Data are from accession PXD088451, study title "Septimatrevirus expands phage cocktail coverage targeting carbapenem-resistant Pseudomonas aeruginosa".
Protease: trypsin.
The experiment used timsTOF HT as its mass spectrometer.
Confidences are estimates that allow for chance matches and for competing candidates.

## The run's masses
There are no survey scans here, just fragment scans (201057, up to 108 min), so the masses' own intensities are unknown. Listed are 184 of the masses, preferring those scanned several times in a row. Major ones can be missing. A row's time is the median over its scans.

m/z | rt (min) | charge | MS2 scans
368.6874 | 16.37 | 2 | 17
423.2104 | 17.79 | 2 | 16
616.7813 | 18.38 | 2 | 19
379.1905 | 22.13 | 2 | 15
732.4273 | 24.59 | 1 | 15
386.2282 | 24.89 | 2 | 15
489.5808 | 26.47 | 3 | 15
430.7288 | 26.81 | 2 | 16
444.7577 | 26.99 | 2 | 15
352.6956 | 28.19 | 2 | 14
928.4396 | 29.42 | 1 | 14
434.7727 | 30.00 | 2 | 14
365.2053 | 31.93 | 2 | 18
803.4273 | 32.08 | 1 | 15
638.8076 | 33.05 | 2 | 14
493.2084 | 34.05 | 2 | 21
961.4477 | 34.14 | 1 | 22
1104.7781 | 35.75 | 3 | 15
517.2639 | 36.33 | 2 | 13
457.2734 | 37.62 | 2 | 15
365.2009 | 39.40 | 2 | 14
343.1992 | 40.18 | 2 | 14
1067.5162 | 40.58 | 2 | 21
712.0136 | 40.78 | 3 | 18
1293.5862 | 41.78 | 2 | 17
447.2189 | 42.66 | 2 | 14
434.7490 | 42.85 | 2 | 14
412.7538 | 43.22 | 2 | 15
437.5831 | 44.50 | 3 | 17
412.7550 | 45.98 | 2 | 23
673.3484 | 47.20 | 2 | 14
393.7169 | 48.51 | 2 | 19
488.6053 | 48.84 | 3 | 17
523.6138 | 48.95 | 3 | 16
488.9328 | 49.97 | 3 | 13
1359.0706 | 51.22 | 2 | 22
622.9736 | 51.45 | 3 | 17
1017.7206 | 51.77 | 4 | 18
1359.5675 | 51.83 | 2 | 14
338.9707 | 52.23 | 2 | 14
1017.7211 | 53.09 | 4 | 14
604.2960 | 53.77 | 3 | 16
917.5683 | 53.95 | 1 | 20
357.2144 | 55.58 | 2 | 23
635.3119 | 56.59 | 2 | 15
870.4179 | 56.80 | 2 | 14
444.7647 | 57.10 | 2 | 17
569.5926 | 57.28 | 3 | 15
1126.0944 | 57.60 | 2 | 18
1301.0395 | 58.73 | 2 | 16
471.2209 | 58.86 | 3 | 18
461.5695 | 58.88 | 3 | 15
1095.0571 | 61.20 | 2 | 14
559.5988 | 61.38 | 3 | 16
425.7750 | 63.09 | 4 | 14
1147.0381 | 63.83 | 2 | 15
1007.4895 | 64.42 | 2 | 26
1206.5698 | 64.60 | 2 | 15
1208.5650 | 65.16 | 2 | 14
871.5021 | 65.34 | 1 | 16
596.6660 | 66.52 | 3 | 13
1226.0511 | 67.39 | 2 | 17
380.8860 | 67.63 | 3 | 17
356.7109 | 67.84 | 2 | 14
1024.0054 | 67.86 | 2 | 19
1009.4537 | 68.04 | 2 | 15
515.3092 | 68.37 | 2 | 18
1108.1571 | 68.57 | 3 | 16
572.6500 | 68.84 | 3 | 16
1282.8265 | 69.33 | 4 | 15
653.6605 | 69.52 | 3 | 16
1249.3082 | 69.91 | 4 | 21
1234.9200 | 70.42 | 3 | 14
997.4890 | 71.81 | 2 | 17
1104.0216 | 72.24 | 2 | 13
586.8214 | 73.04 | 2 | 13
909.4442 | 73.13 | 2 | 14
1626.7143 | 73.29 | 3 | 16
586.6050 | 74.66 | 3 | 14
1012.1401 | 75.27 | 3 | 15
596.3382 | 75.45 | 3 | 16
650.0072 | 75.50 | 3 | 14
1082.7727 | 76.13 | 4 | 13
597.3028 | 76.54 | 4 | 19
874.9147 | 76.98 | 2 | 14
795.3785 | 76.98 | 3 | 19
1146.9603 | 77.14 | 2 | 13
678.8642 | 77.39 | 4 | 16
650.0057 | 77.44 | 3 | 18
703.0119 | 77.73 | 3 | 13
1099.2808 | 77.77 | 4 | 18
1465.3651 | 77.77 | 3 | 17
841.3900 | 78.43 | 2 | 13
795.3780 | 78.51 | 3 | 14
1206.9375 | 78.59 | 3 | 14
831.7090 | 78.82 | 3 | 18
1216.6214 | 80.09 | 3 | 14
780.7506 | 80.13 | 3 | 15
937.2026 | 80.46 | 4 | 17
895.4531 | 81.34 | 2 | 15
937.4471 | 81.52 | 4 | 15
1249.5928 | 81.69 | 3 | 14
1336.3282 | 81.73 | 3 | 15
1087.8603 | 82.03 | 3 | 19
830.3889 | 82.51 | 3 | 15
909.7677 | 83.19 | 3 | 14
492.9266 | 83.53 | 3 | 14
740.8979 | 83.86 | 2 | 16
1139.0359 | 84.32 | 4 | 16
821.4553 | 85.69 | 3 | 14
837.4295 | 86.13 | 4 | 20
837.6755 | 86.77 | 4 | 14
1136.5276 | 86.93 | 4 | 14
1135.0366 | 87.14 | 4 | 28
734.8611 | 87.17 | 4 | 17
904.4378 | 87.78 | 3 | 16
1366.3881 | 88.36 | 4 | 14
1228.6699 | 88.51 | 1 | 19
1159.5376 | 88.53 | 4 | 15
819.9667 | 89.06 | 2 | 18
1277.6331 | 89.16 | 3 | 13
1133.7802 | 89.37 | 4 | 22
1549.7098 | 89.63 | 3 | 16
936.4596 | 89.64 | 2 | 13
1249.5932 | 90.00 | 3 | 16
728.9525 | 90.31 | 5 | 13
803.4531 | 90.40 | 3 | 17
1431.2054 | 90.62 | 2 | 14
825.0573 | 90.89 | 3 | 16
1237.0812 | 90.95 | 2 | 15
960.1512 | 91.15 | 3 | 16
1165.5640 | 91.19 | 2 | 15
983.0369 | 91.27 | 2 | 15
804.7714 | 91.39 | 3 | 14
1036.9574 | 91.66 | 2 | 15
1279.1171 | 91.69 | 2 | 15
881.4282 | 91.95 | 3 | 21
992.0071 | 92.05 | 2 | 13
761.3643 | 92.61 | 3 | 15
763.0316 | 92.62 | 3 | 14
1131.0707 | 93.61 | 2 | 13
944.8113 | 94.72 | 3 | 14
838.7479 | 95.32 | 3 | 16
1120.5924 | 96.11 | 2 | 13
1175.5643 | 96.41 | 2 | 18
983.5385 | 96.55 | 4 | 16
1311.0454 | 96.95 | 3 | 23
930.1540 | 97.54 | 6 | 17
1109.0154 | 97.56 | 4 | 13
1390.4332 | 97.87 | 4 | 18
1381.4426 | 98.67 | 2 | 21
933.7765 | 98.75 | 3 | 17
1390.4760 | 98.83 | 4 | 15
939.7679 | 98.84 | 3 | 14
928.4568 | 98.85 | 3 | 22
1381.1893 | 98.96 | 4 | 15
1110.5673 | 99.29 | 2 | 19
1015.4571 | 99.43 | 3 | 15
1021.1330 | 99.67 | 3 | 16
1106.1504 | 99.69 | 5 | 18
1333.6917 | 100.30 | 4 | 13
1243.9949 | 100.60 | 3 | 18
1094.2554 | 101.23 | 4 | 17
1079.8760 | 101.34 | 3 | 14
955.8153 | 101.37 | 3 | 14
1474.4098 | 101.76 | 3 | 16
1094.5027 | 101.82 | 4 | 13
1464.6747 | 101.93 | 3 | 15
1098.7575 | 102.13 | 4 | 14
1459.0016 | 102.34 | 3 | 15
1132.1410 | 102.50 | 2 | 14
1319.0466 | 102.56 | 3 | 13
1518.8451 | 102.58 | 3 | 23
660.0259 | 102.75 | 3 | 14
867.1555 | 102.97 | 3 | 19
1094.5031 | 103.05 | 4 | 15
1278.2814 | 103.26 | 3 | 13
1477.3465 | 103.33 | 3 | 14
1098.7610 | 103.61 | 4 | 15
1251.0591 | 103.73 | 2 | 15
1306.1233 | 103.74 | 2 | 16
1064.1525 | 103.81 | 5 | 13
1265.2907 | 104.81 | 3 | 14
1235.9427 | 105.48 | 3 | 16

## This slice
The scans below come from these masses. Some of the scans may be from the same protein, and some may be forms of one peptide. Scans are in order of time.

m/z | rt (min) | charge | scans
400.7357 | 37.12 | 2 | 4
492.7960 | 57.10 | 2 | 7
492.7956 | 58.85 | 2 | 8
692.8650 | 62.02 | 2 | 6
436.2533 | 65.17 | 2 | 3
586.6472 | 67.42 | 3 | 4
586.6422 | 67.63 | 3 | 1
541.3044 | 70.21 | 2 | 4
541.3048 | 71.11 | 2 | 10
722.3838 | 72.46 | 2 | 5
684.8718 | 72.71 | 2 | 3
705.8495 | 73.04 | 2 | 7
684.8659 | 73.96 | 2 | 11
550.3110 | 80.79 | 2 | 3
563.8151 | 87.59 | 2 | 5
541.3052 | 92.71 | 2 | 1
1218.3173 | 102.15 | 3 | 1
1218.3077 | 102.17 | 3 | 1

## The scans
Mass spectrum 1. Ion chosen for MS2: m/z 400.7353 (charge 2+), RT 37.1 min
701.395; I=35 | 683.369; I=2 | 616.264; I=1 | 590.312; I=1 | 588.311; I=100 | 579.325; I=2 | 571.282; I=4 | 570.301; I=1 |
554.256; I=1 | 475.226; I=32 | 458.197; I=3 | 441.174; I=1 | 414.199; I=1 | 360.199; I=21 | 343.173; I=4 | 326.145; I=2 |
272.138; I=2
Sequence: VLLDANR
Probability correct: 0.99
Labelled peaks:
- 272.138: y2-NH3
- 343.173: y3-NH3
- 360.199: y3
- 414.199: int LDAN
- 458.197: y4-NH3
- 475.226: y4
- 570.301: y5-H2O
- 571.282: y5-NH3
- 588.311: y5
- 701.395: y6

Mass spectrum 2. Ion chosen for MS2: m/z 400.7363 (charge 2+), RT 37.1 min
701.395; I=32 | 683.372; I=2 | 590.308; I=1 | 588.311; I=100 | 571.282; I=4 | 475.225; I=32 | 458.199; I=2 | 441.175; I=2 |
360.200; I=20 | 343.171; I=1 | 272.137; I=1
The same precursor as scan 1 and at about the same time. Recurring here: that scan's y3, y4, y5 and y6.
Sequence: VLLDANR
Probability correct: 0.99
Labelled peaks:
- 272.137: y2-NH3
- 343.171: y3-NH3
- 360.200: y3
- 458.199: y4-NH3
- 475.225: y4
- 571.282: y5-NH3
- 588.311: y5
- 683.372: y6-H2O
- 701.395: y6

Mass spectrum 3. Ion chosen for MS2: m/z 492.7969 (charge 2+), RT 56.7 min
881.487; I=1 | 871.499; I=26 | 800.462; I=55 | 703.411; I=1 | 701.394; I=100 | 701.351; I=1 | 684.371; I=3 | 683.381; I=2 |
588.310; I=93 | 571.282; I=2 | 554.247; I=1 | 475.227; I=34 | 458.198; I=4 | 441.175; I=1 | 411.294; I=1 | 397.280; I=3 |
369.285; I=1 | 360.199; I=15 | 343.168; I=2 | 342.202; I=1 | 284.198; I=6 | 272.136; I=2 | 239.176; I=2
Against scan 2, this peptide measures about 184.12 Da heavier. Recurring here: that scan's y3, y4, y5 and y6.
Sequence: LAVLLDANR
Probability correct: 0.99
Labelled peaks:
- 272.136: y2-NH3
- 284.198: b3
- 342.202: int LLD
- 343.168: y3-NH3
- 360.199: y3
- 369.285: a4
- 397.280: b4
- 458.198: y4-NH3
- 475.227: y4
- 571.282: y5-NH3
- 588.310: y5
- 683.381: y6-H2O
- 684.371: y6-NH3
- 701.394: y6
- 800.462: y7
- 871.499: y8

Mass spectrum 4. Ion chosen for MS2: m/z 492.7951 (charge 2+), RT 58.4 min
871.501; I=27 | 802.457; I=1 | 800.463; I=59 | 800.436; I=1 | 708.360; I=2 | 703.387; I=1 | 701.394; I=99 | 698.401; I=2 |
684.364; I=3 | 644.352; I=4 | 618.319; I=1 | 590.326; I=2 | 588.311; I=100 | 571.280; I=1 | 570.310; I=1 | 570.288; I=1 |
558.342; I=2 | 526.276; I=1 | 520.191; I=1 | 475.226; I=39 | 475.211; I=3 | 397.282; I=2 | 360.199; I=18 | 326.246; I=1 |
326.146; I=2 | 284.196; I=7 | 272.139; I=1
Same precursor as scan 3, but 2 min later. Recurring here: that scan's b3, b4, y3, y4, y5, y6, y7 and y8.
Sequence: LAVLLDANR
Probability correct: 0.99
Labelled peaks:
- 272.139: y2-NH3
- 284.196: b3
- 326.246: int VLL
- 360.199: y3
- 397.282: b4
- 475.226: y4
- 571.280: y5-NH3
- 588.311: y5
- 684.364: y6-NH3
- 701.394: y6
- 800.463: y7
- 871.501: y8

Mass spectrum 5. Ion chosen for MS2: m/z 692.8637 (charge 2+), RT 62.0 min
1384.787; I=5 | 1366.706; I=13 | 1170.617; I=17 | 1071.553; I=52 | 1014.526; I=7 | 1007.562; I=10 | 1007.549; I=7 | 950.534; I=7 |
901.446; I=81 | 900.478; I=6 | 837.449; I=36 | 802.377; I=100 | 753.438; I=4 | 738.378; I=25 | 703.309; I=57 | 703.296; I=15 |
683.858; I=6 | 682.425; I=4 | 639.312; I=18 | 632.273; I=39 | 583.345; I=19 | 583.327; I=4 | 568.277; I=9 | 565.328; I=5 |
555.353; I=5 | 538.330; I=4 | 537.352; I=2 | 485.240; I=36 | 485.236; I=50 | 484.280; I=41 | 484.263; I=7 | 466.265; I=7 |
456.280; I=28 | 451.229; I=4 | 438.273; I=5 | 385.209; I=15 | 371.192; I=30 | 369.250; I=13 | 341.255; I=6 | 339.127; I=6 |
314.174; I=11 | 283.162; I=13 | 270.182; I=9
Sequence: DVVGLVVAM(ox)PD(-h2o)GSK
Probability correct: 0.50
Next best: DVVGLVVAM(ox)PDGS(-h2o)K 0.40; none of these 0.10
The site of the modification is ambiguous.
Labelled peaks for the leading candidate:
- 270.182: int VGL
- 314.174: b3
- 369.250: int VVGL
- 371.192: b4
- 451.229: y9++
- 456.280: a5
- 466.265: b5-H2O
- 484.280: b5
- 485.236: y5
- 555.353: a6
- 565.328: b6-H2O
- 568.277: y6-CH4SO
- 583.345: b6
- 632.273: y6
- 639.312: y7-CH4SO
- 682.425: b7
- 683.858: precursor-H2O++
- 703.309: y7
- 738.378: y8-CH4SO
- 753.438: b8
- 802.377: y8
- 837.449: y9-CH4SO
- 900.478: b9
- 901.446: y9
- 950.534: y10-CH4SO
- 1007.549: y11-CH4SO
- 1014.526: y10
- 1071.553: y11
- 1170.617: y12

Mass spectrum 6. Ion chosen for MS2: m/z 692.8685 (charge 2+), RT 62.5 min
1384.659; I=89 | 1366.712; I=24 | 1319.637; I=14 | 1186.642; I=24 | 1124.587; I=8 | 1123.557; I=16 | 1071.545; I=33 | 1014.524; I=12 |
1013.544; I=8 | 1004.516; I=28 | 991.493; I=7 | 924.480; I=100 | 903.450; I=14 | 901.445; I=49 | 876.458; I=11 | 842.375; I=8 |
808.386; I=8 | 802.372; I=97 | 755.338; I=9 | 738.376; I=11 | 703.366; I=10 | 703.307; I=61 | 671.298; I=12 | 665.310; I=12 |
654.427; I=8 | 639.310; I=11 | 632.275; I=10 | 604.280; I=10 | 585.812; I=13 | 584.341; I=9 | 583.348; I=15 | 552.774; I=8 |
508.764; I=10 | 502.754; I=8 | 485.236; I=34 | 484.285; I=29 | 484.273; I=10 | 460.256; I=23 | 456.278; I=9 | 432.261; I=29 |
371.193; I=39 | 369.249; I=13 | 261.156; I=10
Sequence: DVVGLVVAM(ox)PD(-h2o)GSK
Probability correct: 0.50
Next best: DVVGLVVAM(ox)PDGS(-h2o)K 0.40; none of these 0.10
The site of the modification is ambiguous.
Labelled peaks for the leading candidate:
- 369.249: int VVGL
- 371.193: b4
- 456.278: a5
- 484.273: b5
- 485.236: y5
- 583.348: b6
- 585.812: y12++
- 632.275: y6
- 639.310: y7-CH4SO
- 703.307: y7
- 738.376: y8-CH4SO
- 802.372: y8
- 901.445: y9
- 1014.524: y10
- 1071.545: y11

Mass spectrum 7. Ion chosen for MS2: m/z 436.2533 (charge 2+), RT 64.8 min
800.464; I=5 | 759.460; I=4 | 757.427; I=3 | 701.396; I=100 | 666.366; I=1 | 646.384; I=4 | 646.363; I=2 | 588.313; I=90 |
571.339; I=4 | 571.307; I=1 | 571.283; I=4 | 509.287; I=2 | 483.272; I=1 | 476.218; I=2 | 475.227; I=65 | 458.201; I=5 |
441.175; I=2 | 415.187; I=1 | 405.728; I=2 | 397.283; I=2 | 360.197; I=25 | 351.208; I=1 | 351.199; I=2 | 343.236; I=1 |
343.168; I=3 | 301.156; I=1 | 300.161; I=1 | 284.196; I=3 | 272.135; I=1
Relative to scan 2, the neutral mass is about 71.03 Da heavier. Recurring here: that scan's y3, y4, y5 and y6.
Sequence: AVLLDANR
Probability correct: 0.99
Labelled peaks:
- 272.135: y2-NH3
- 284.196: b3
- 343.168: y3-NH3
- 351.199: y6++
- 360.197: y3
- 397.283: b4
- 458.201: y4-NH3
- 475.227: y4
- 571.283: y5-NH3
- 588.313: y5
- 701.396: y6
- 800.464: y7

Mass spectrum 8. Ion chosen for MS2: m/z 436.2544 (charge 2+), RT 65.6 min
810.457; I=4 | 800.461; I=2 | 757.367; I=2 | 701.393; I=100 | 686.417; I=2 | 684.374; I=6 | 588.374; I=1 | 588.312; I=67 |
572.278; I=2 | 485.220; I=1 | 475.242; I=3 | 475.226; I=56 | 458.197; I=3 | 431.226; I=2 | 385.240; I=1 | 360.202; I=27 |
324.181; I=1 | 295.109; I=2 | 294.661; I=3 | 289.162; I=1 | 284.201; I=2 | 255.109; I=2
Same precursor as scan 7. The peaks in common include that scan's b3, y3, y4, y5, y6 and y7.
Sequence: AVLLDANR
Probability correct: 0.99
Labelled peaks:
- 284.201: b3
- 289.162: y2
- 294.661: y5++
- 360.202: y3
- 458.197: y4-NH3
- 475.226: y4
- 588.312: y5
- 684.374: y6-NH3
- 701.393: y6
- 800.461: y7

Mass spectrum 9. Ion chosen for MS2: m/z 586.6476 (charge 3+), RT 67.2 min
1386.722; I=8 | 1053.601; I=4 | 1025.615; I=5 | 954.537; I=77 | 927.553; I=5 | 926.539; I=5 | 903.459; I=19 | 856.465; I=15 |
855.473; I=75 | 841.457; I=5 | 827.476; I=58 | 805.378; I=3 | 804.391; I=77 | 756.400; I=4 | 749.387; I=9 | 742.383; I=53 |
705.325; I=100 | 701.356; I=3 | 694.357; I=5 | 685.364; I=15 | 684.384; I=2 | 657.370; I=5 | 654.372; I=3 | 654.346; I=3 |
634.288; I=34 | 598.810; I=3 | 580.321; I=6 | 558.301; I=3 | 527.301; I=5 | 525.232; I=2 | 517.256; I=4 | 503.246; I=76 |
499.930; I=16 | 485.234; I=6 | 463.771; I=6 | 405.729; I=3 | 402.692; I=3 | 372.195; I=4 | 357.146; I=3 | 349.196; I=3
Sequence: SGARDVVGLVVAMPDGSK
Probability correct: 0.90
Labelled peaks:
- 372.195: b4
- 402.692: y8++
- 485.234: y5-H2O
- 503.246: y5
- 527.301: b11++
- 634.288: y6
- 657.370: a7
- 685.364: b7
- 705.325: y7
- 742.383: b8
- 804.391: y8
- 827.476: a9
- 855.473: b9
- 903.459: y9
- 926.539: a10
- 954.537: b10
- 1025.615: a11
- 1053.601: b11
- 1386.722: y14

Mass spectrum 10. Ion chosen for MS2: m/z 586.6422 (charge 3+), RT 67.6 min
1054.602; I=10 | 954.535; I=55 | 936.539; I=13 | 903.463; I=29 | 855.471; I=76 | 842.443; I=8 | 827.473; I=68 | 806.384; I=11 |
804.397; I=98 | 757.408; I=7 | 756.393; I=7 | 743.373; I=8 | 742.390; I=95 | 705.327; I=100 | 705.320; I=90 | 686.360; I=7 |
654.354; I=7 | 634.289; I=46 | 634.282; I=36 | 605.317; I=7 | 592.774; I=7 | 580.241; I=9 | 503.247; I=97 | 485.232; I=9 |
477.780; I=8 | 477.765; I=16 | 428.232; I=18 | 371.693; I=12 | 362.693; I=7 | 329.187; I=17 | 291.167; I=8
The same precursor as scan 9 and at about the same time. Shared peaks include scan 9's b8, b9, b10, y5, y6, y7, y8 and y9.
Sequence: SGARDVVGLVVAMPDGSK
Probability correct: 0.90
Labelled peaks:
- 291.167: y3
- 362.693: b8-H2O++
- 371.693: b8++
- 428.232: b9++
- 485.232: y5-H2O
- 503.247: y5
- 634.289: y6
- 705.327: y7
- 742.390: b8
- 804.397: y8
- 827.473: a9
- 855.471: b9
- 903.463: y9
- 936.539: b10-H2O
- 954.535: b10

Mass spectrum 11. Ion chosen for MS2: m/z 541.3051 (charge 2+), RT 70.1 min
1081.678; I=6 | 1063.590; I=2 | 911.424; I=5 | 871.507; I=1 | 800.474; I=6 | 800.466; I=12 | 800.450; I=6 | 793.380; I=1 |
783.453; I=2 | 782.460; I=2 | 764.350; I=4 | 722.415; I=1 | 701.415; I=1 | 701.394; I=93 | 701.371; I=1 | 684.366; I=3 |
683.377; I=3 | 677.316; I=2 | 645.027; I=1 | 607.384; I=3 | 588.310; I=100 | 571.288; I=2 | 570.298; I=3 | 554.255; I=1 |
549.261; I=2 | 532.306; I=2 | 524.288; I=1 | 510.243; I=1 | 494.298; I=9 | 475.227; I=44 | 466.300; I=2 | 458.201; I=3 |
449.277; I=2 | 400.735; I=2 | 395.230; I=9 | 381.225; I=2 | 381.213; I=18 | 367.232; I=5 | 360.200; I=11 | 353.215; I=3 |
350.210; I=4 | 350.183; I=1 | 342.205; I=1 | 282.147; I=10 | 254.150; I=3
Against scan 3, the neutral mass is about 97.02 Da heavier. Recurring here: that scan's y3, y4, y5, y6, y7 and y8. Shifted by that mass: that scan's b3 to 381.213 (b4 here), b4 to 494.298 (b5 here).
Sequence: N(-nh3)LAVLLDANR
Probability correct: 0.75
Next best: none of these 0.25
Labelled peaks:
- 254.150: a3
- 282.147: b3
- 342.205: int LLD
- 360.200: y3
- 381.213: b4
- 400.735: y7++
- 458.201: y4-NH3
- 466.300: a5
- 475.227: y4
- 494.298: b5
- 532.306: precursor-H2O++
- 570.298: y5-H2O
- 571.288: y5-NH3
- 588.310: y5
- 607.384: b6
- 683.377: y6-H2O
- 684.366: y6-NH3
- 701.394: y6
- 722.415: b7
- 782.460: y7-H2O
- 800.466: y7
- 871.507: y8

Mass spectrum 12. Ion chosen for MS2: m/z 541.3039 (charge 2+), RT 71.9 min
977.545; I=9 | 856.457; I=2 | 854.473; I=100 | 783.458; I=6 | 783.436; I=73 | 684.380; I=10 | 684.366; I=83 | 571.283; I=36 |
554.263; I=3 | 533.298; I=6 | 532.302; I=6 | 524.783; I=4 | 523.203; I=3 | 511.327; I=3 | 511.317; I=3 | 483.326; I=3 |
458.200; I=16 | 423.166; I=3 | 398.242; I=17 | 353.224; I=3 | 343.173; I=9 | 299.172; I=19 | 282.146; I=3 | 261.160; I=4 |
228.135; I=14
Sequence: NLAVLLDAN(-nh3)R
Probability correct: 0.70
Next best: none of these 0.30
Labelled peaks:
- 228.135: b2
- 282.146: b3-NH3
- 299.172: b3
- 343.173: y3
- 398.242: b4
- 458.200: y4
- 483.326: a5
- 511.327: b5
- 532.302: precursor-H2O++
- 554.263: y5-NH3
- 571.283: y5
- 684.366: y6
- 783.436: y7
- 854.473: y8

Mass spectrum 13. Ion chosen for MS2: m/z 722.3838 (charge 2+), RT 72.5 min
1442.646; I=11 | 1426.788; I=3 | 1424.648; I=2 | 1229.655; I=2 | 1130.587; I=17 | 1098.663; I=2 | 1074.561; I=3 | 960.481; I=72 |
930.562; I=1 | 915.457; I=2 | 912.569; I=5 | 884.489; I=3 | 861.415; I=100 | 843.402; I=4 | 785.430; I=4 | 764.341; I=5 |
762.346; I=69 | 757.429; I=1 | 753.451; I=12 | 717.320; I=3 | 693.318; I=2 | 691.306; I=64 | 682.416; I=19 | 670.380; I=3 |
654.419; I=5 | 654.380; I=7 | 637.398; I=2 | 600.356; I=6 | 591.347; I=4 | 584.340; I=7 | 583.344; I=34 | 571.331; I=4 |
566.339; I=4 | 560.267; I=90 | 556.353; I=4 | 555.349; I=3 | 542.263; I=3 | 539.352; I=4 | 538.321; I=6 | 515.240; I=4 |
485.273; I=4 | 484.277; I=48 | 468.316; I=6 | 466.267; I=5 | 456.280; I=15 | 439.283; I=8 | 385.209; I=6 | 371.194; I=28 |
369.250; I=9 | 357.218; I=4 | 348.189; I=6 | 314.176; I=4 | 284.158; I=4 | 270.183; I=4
Sequence: DVVGLVVAMPDGSK(cam)
Probability correct: 0.70
Next best: none of these 0.30
Labelled peaks:
- 270.183: int VGL
- 348.189: y3
- 369.250: int VVGL
- 371.194: b4
- 456.280: a5
- 466.267: b5-H2O
- 484.277: b5
- 542.263: y5-H2O
- 555.349: a6
- 560.267: y5
- 583.344: b6
- 654.419: a7
- 682.416: b7
- 691.306: y6
- 753.451: b8
- 762.346: y7
- 843.402: y8-H2O
- 861.415: y8
- 884.489: b9
- 960.481: y9
- 1130.587: y11
- 1229.655: y12

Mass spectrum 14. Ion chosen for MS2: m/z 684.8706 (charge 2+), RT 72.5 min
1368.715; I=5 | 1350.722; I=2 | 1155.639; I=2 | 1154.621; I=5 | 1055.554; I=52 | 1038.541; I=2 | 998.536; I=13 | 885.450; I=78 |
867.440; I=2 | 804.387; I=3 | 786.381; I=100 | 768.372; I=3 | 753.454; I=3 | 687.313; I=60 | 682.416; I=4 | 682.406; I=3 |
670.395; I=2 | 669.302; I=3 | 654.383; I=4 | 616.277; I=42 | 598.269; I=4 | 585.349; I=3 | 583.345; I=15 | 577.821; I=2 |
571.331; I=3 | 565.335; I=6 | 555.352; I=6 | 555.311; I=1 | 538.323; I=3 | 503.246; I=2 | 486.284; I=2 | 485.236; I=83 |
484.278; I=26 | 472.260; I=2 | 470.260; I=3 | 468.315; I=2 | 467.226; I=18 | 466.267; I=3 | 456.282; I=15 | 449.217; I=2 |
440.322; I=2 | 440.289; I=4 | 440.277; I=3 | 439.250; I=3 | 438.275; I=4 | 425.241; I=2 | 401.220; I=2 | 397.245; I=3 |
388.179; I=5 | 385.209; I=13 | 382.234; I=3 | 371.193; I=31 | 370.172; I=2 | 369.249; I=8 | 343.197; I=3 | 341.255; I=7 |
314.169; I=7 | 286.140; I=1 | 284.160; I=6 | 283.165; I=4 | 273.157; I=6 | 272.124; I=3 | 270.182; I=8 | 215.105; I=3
Sequence: DVVGLVVAMPDGS(-h2o)K
Probability correct: 0.75
Next best: DVVGLVVAMPD(-h2o)GSK 0.10
The site of the modification is ambiguous.
Labelled peaks for the leading candidate:
- 215.105: b2
- 270.182: int VGL
- 273.157: y3
- 314.169: b3
- 343.197: a4
- 369.249: int VVGL
- 370.172: y4-H2O
- 371.193: b4
- 388.179: y4
- 401.220: int VVAM
- 456.282: a5
- 466.267: b5-H2O
- 467.226: y5-H2O
- 484.278: b5
- 485.236: y5
- 555.352: a6
- 565.335: b6-H2O
- 577.821: y12++
- 583.345: b6
- 598.269: y6-H2O
- 616.277: y6
- 669.302: y7-H2O
- 682.416: b7
- 687.313: y7
- 753.454: b8
- 768.372: y8-H2O
- 786.381: y8
- 867.440: y9-H2O
- 885.450: y9
- 998.536: y10
- 1038.541: y11-NH3
- 1055.554: y11
- 1154.621: y12
- 1368.715: precursor

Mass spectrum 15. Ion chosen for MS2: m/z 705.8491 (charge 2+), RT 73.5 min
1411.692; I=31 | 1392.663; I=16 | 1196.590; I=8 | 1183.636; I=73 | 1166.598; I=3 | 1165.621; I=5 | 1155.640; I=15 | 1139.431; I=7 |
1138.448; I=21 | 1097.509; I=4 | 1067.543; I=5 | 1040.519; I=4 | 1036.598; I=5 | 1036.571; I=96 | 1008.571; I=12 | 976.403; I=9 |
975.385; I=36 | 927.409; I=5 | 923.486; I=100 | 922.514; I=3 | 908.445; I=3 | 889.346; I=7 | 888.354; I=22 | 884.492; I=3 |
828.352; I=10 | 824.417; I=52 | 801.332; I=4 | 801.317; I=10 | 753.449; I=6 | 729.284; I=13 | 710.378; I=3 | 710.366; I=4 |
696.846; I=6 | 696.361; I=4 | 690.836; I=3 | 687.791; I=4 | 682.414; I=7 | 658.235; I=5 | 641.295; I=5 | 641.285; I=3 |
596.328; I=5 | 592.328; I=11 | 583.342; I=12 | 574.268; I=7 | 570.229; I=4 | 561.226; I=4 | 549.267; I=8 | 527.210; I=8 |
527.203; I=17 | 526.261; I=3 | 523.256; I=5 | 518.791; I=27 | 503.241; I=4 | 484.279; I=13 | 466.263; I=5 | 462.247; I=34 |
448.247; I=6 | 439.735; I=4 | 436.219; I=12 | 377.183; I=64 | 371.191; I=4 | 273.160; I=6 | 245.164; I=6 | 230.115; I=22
Sequence: DVVGLVVAMPDGSK and an aluminium ion in place of three protons (+23.958 Da), position not fixed by the fragments
Probability correct: 0.40
Next best: none of these 0.60
Labelled peaks:
- 273.160: y3-H2O
- 371.191: b4
- 466.263: b5-H2O
- 484.279: b5
- 527.203: y5
- 549.267: y11++
- 583.342: b6
- 658.235: y6
- 682.414: b7
- 696.846: precursor-H2O++
- 729.284: y7
- 753.449: b8
- 828.352: y8
- 884.492: b9
- 927.409: y9
- 1040.519: y10
- 1097.509: y11
- 1196.590: y12

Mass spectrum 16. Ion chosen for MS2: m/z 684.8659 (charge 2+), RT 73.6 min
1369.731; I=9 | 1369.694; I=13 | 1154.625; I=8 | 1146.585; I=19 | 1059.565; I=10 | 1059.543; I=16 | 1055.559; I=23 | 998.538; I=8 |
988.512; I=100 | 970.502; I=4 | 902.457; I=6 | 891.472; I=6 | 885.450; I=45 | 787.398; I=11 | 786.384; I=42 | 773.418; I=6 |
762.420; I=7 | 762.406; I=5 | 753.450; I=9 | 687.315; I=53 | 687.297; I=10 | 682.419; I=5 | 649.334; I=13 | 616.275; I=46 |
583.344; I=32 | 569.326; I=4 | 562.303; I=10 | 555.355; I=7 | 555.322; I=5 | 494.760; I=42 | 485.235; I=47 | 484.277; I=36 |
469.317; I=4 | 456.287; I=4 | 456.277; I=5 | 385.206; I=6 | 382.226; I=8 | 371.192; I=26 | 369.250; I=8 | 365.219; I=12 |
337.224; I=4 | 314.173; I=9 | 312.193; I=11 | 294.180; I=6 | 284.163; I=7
Sequence: DVVGLVVAMPD(-h2o)GSK
Probability correct: 0.50
Next best: DVVGLVVAMPDGS(-h2o)K 0.40; none of these 0.10
The site of the modification is ambiguous.
Labelled peaks for the leading candidate:
- 314.173: b3
- 369.250: int VVGL
- 371.192: b4
- 484.277: b5
- 485.235: y5
- 583.344: b6
- 616.275: y6
- 682.419: b7
- 687.315: y7
- 753.450: b8
- 786.384: y8
- 885.450: y9
- 998.538: y10
- 1055.559: y11
- 1154.625: y12

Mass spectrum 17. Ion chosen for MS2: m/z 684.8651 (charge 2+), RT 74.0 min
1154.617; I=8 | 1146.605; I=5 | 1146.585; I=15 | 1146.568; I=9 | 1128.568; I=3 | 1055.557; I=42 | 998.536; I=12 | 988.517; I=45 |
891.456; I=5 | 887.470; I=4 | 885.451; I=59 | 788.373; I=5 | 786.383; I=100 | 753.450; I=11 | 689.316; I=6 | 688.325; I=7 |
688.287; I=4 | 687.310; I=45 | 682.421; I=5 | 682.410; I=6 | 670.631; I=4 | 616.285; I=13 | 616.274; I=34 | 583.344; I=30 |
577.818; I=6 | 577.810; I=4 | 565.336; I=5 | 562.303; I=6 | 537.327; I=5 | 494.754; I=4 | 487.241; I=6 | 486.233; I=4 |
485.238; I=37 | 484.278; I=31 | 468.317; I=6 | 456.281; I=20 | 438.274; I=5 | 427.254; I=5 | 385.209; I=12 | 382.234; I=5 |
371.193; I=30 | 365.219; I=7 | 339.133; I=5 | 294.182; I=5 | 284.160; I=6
Sequence: DVVGLVVAMPD(-h2o)GSK
Probability correct: 0.50
Next best: DVVGLVVAMPDGS(-h2o)K 0.40; none of these 0.10
The site of the modification is ambiguous.
Labelled peaks for the leading candidate:
- 371.193: b4
- 456.281: a5
- 484.278: b5
- 485.238: y5
- 565.336: b6-H2O
- 577.818: y12++
- 583.344: b6
- 616.274: y6
- 682.410: b7
- 687.310: y7
- 753.450: b8
- 786.383: y8
- 885.451: y9
- 998.536: y10
- 1055.557: y11
- 1154.617: y12

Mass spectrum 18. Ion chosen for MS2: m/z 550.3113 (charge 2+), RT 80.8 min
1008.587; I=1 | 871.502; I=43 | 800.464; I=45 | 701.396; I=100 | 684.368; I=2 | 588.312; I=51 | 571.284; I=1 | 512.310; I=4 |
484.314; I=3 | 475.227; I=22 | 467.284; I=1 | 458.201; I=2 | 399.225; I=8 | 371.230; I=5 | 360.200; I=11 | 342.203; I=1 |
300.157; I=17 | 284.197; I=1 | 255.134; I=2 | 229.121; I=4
Against scan 3, this peptide measures about 115.03 Da heavier. Recurring here: scan 3's y3, y4, y5, y6, y7 and y8. Shifted by that mass: scan 3's b3 to 399.225 (b4 here), b4 to 512.310 (b5 here).
Sequence: N(deam)LAVLLDANR
Probability correct: 0.98
Labelled peaks:
- 229.121: b2
- 284.197: int LAV
- 300.157: b3
- 342.203: int LLD
- 360.200: y3
- 371.230: a4
- 399.225: b4
- 458.201: y4-NH3
- 475.227: y4
- 484.314: a5
- 512.310: b5
- 571.284: y5-NH3
- 588.312: y5
- 684.368: y6-NH3
- 701.396: y6
- 800.464: y7
- 871.502: y8

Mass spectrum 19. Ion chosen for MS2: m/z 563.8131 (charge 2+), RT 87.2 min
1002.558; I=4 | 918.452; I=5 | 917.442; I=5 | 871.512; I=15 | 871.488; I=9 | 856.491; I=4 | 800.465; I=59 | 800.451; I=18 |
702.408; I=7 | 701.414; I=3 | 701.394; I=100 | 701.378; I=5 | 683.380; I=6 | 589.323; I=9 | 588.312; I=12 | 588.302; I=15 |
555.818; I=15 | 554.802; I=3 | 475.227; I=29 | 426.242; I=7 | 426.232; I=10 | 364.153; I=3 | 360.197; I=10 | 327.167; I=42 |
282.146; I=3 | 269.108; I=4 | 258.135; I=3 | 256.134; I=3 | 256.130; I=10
Compared with scan 18, the neutral mass is about 27.00 Da heavier. Recurring here: scan 18's y3, y4, y5, y6 and y7. Shifted by that mass: scan 18's b2 to 256.130, b3 to 327.167, b4 to 426.232.
Sequence: (fo)-NLAVLLDANR
Probability correct: 0.85
Next best: none of these 0.15
Labelled peaks:
- 256.130: b2
- 327.167: b3
- 360.197: y3
- 426.232: b4
- 475.227: y4
- 588.312: y5
- 683.380: y6-H2O
- 701.394: y6
- 800.465: y7

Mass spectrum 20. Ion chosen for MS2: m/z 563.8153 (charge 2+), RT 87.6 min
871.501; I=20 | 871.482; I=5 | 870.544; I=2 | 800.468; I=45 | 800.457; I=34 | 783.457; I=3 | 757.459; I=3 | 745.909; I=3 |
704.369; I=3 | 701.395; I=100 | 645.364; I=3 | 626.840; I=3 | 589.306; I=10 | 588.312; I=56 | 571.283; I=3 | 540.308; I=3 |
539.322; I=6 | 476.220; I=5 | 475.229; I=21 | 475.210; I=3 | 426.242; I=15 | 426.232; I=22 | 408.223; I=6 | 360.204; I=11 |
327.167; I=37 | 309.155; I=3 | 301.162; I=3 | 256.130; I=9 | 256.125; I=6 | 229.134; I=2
The same precursor as scan 19 and at about the same time. The peaks in common include scan 19's b2, b3, b4, y3, y4, y5, y6 and y7.
Sequence: (fo)-NLAVLLDANR
Probability correct: 0.85
Next best: none of these 0.15
Labelled peaks:
- 256.130: b2
- 309.155: b3-H2O
- 327.167: b3
- 360.204: y3
- 408.223: b4-H2O
- 426.232: b4
- 475.229: y4
- 539.322: b5
- 571.283: y5-NH3
- 588.312: y5
- 701.395: y6
- 800.457: y7
- 871.501: y8

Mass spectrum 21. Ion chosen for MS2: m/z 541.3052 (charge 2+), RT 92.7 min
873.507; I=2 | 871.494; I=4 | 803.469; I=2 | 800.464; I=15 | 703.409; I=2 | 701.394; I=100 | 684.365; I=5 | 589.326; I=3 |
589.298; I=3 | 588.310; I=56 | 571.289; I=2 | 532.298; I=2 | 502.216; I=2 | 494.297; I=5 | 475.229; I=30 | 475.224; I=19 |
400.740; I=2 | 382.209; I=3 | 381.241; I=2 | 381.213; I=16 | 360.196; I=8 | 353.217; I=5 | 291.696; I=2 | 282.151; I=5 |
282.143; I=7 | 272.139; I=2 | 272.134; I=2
Against scan 18, the neutral mass is about 18.01 Da lighter. The peaks in common include scan 18's y3, y4, y5, y6, y7 and y8. Shifted by that mass: scan 18's b3 to 282.143, b4 to 381.213, b5 to 494.297.
Sequence: N(-nh3)LAVLLDANR
Probability correct: 0.75
Next best: none of these 0.25
Labelled peaks:
- 272.134: y2-NH3
- 282.143: b3
- 353.217: a4
- 360.196: y3
- 381.213: b4
- 400.740: y7++
- 475.224: y4
- 494.297: b5
- 532.298: precursor-H2O++
- 571.289: y5-NH3
- 588.310: y5
- 684.365: y6-NH3
- 701.394: y6
- 800.464: y7
- 871.494: y8

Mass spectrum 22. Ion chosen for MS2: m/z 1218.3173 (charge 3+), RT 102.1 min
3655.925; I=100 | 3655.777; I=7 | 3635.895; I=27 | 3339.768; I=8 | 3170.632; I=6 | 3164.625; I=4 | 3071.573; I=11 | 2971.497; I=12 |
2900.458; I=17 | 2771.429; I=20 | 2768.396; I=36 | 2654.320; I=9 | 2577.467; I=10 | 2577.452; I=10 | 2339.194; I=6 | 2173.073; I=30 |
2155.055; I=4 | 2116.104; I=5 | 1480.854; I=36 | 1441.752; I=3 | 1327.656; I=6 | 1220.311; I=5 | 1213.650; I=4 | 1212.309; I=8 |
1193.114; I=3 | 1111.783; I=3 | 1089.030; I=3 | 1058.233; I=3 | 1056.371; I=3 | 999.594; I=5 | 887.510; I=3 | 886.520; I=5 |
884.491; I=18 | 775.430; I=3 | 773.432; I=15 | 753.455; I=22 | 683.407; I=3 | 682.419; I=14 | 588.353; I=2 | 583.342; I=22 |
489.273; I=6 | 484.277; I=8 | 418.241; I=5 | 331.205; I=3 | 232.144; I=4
Sequence: DVVGLVVAMPDGSK(cam)ITC(cam)TNGTPIDGVLINAVASVGR
Probability correct: 0.35
Next best: none of these 0.65
Labelled peaks:
- 232.144: y2
- 331.205: y3
- 418.241: y4
- 484.277: b5
- 489.273: y5
- 583.342: b6
- 588.353: y6
- 682.419: b7
- 683.407: y14-H2O++
- 753.455: b8
- 773.432: y8
- 884.491: b9
- 886.520: y9
- 999.594: y10
- 1212.309: precursor-H2O+++
- 1327.656: b26++
- 1441.752: y28-H2O++
- 1480.854: y15
- 2155.055: b21-H2O
- 2173.073: b21
- 2654.320: b26
- 2900.458: y28
- 2971.497: y29
- 3164.625: b31
- 3339.768: y33

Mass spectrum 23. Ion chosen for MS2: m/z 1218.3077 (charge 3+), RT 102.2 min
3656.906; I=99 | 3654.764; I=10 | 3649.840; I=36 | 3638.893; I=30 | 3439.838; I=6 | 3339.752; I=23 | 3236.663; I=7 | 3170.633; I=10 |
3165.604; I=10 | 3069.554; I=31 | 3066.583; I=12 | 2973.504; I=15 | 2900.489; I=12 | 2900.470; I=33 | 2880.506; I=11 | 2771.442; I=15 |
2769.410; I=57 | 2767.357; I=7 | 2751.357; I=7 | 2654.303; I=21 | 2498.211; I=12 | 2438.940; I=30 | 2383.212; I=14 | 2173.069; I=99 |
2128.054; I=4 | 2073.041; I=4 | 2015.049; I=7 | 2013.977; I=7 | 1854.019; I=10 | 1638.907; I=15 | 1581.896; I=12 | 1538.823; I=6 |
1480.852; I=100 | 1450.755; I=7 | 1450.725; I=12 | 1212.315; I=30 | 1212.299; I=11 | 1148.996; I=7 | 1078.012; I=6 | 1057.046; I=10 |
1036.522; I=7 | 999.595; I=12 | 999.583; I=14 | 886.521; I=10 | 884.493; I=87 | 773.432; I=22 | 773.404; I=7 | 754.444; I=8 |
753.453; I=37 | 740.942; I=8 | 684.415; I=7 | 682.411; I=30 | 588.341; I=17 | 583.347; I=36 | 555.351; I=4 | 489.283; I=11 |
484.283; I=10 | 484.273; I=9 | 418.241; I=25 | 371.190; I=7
Sequence: DVVGLVVAMPDGSK(cam)ITC(cam)TNGTPIDGVLINAVASVGR
Probability correct: 0.65
Next best: DVVGLVVAMPD(cam)GSKITC(cam)TNGTPIDGVLINAVASVGR 0.05; none of these 0.30
The site of the modification is ambiguous.
Labelled peaks for the leading candidate:
- 371.190: b4
- 418.241: y4
- 484.273: b5
- 489.283: y5
- 555.351: a6
- 583.347: b6
- 588.341: y6
- 682.411: b7
- 740.942: y15++
- 753.453: b8
- 773.432: y8
- 884.493: b9
- 886.521: y9
- 999.595: y10
- 1036.522: b20++
- 1078.012: b21-H2O++
- 1212.299: precursor-H2O+++
- 1450.725: y28++
- 1480.852: y15
- 1538.823: b15
- 1581.896: y16
- 1638.907: y17
- 1854.019: y19
- 2173.069: b21
- 2383.212: b23
- 2498.211: b24
- 2654.303: b26
- 2751.357: y27-H2O
- 2767.357: b27
- 2769.410: y27
- 2880.506: b28
- 2900.470: y28
- 3339.752: y33

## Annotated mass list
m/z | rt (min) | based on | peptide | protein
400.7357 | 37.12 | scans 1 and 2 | VLLDANR | Tail fiber protein (A0A6M4B9N9)
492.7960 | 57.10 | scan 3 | LAVLLDANR | Tail fiber protein (A0A6M4B9N9)
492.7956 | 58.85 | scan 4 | LAVLLDANR | Tail fiber protein (A0A6M4B9N9)
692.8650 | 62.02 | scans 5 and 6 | DVVGLVVAM(ox)PD(-h2o)GSK (site uncertain) | Tail fiber protein (A0A6M4B9N9)
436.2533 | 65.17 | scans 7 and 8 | AVLLDANR | Tail fiber protein (A0A6M4B9N9)
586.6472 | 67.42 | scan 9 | SGARDVVGLVVAMPDGSK | Tail fiber protein (A0A6M4B9N9)
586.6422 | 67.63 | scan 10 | SGARDVVGLVVAMPDGSK | Tail fiber protein (A0A6M4B9N9)
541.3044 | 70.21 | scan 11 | N(-nh3)LAVLLDANR (uncertain) | Tail fiber protein (A0A6M4B9N9), if the peptide is right
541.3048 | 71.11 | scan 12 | NLAVLLDAN(-nh3)R (uncertain) | Tail fiber protein (A0A6M4B9N9), if the peptide is right
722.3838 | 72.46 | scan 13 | DVVGLVVAMPDGSK(cam) (uncertain) | Tail fiber protein (A0A6M4B9N9), if the peptide is right
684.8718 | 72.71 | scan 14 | DVVGLVVAMPDGS(-h2o)K (site uncertain) | Tail fiber protein (A0A6M4B9N9)
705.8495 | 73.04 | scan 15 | DVVGLVVAMPDGSK, carrying an aluminium ion in place of three protons (+23.958 Da) at an undetermined site (only a guess) | Tail fiber protein (A0A6M4B9N9), if the peptide is right
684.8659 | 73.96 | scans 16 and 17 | DVVGLVVAMPD(-h2o)GSK (site uncertain) | Tail fiber protein (A0A6M4B9N9)
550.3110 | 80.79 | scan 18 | N(deam)LAVLLDANR | Tail fiber protein (A0A6M4B9N9)
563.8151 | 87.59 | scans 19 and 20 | (fo)-NLAVLLDANR | Tail fiber protein (A0A6M4B9N9)
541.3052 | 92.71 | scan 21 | N(-nh3)LAVLLDANR (uncertain) | Tail fiber protein (A0A6M4B9N9), if the peptide is right
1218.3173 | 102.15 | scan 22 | DVVGLVVAMPDGSK(cam)ITC(cam)TNGTPIDGVLINAVASVGR (only a guess) | Tail fiber protein (A0A6M4B9N9), if the peptide is right
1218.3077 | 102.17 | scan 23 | DVVGLVVAMPDGSK(cam)ITC(cam)TNGTPIDGVLINAVASVGR (uncertain) | Tail fiber protein (A0A6M4B9N9), if the peptide is right

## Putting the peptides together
- Scans 1, 2, 3, 4, 5, 6, 7, 8, 9, 10, 14, 16, 17, 18, 19 and 20: 6 peptides of Tail fiber protein (A0A6M4B9N9, Pseudomonas phage Epa15). These scans cover residues 77-86 and 92-109 of its 150 residues. Scans 11, 12, 13, 15, 21, 22 and 23 may belong here too.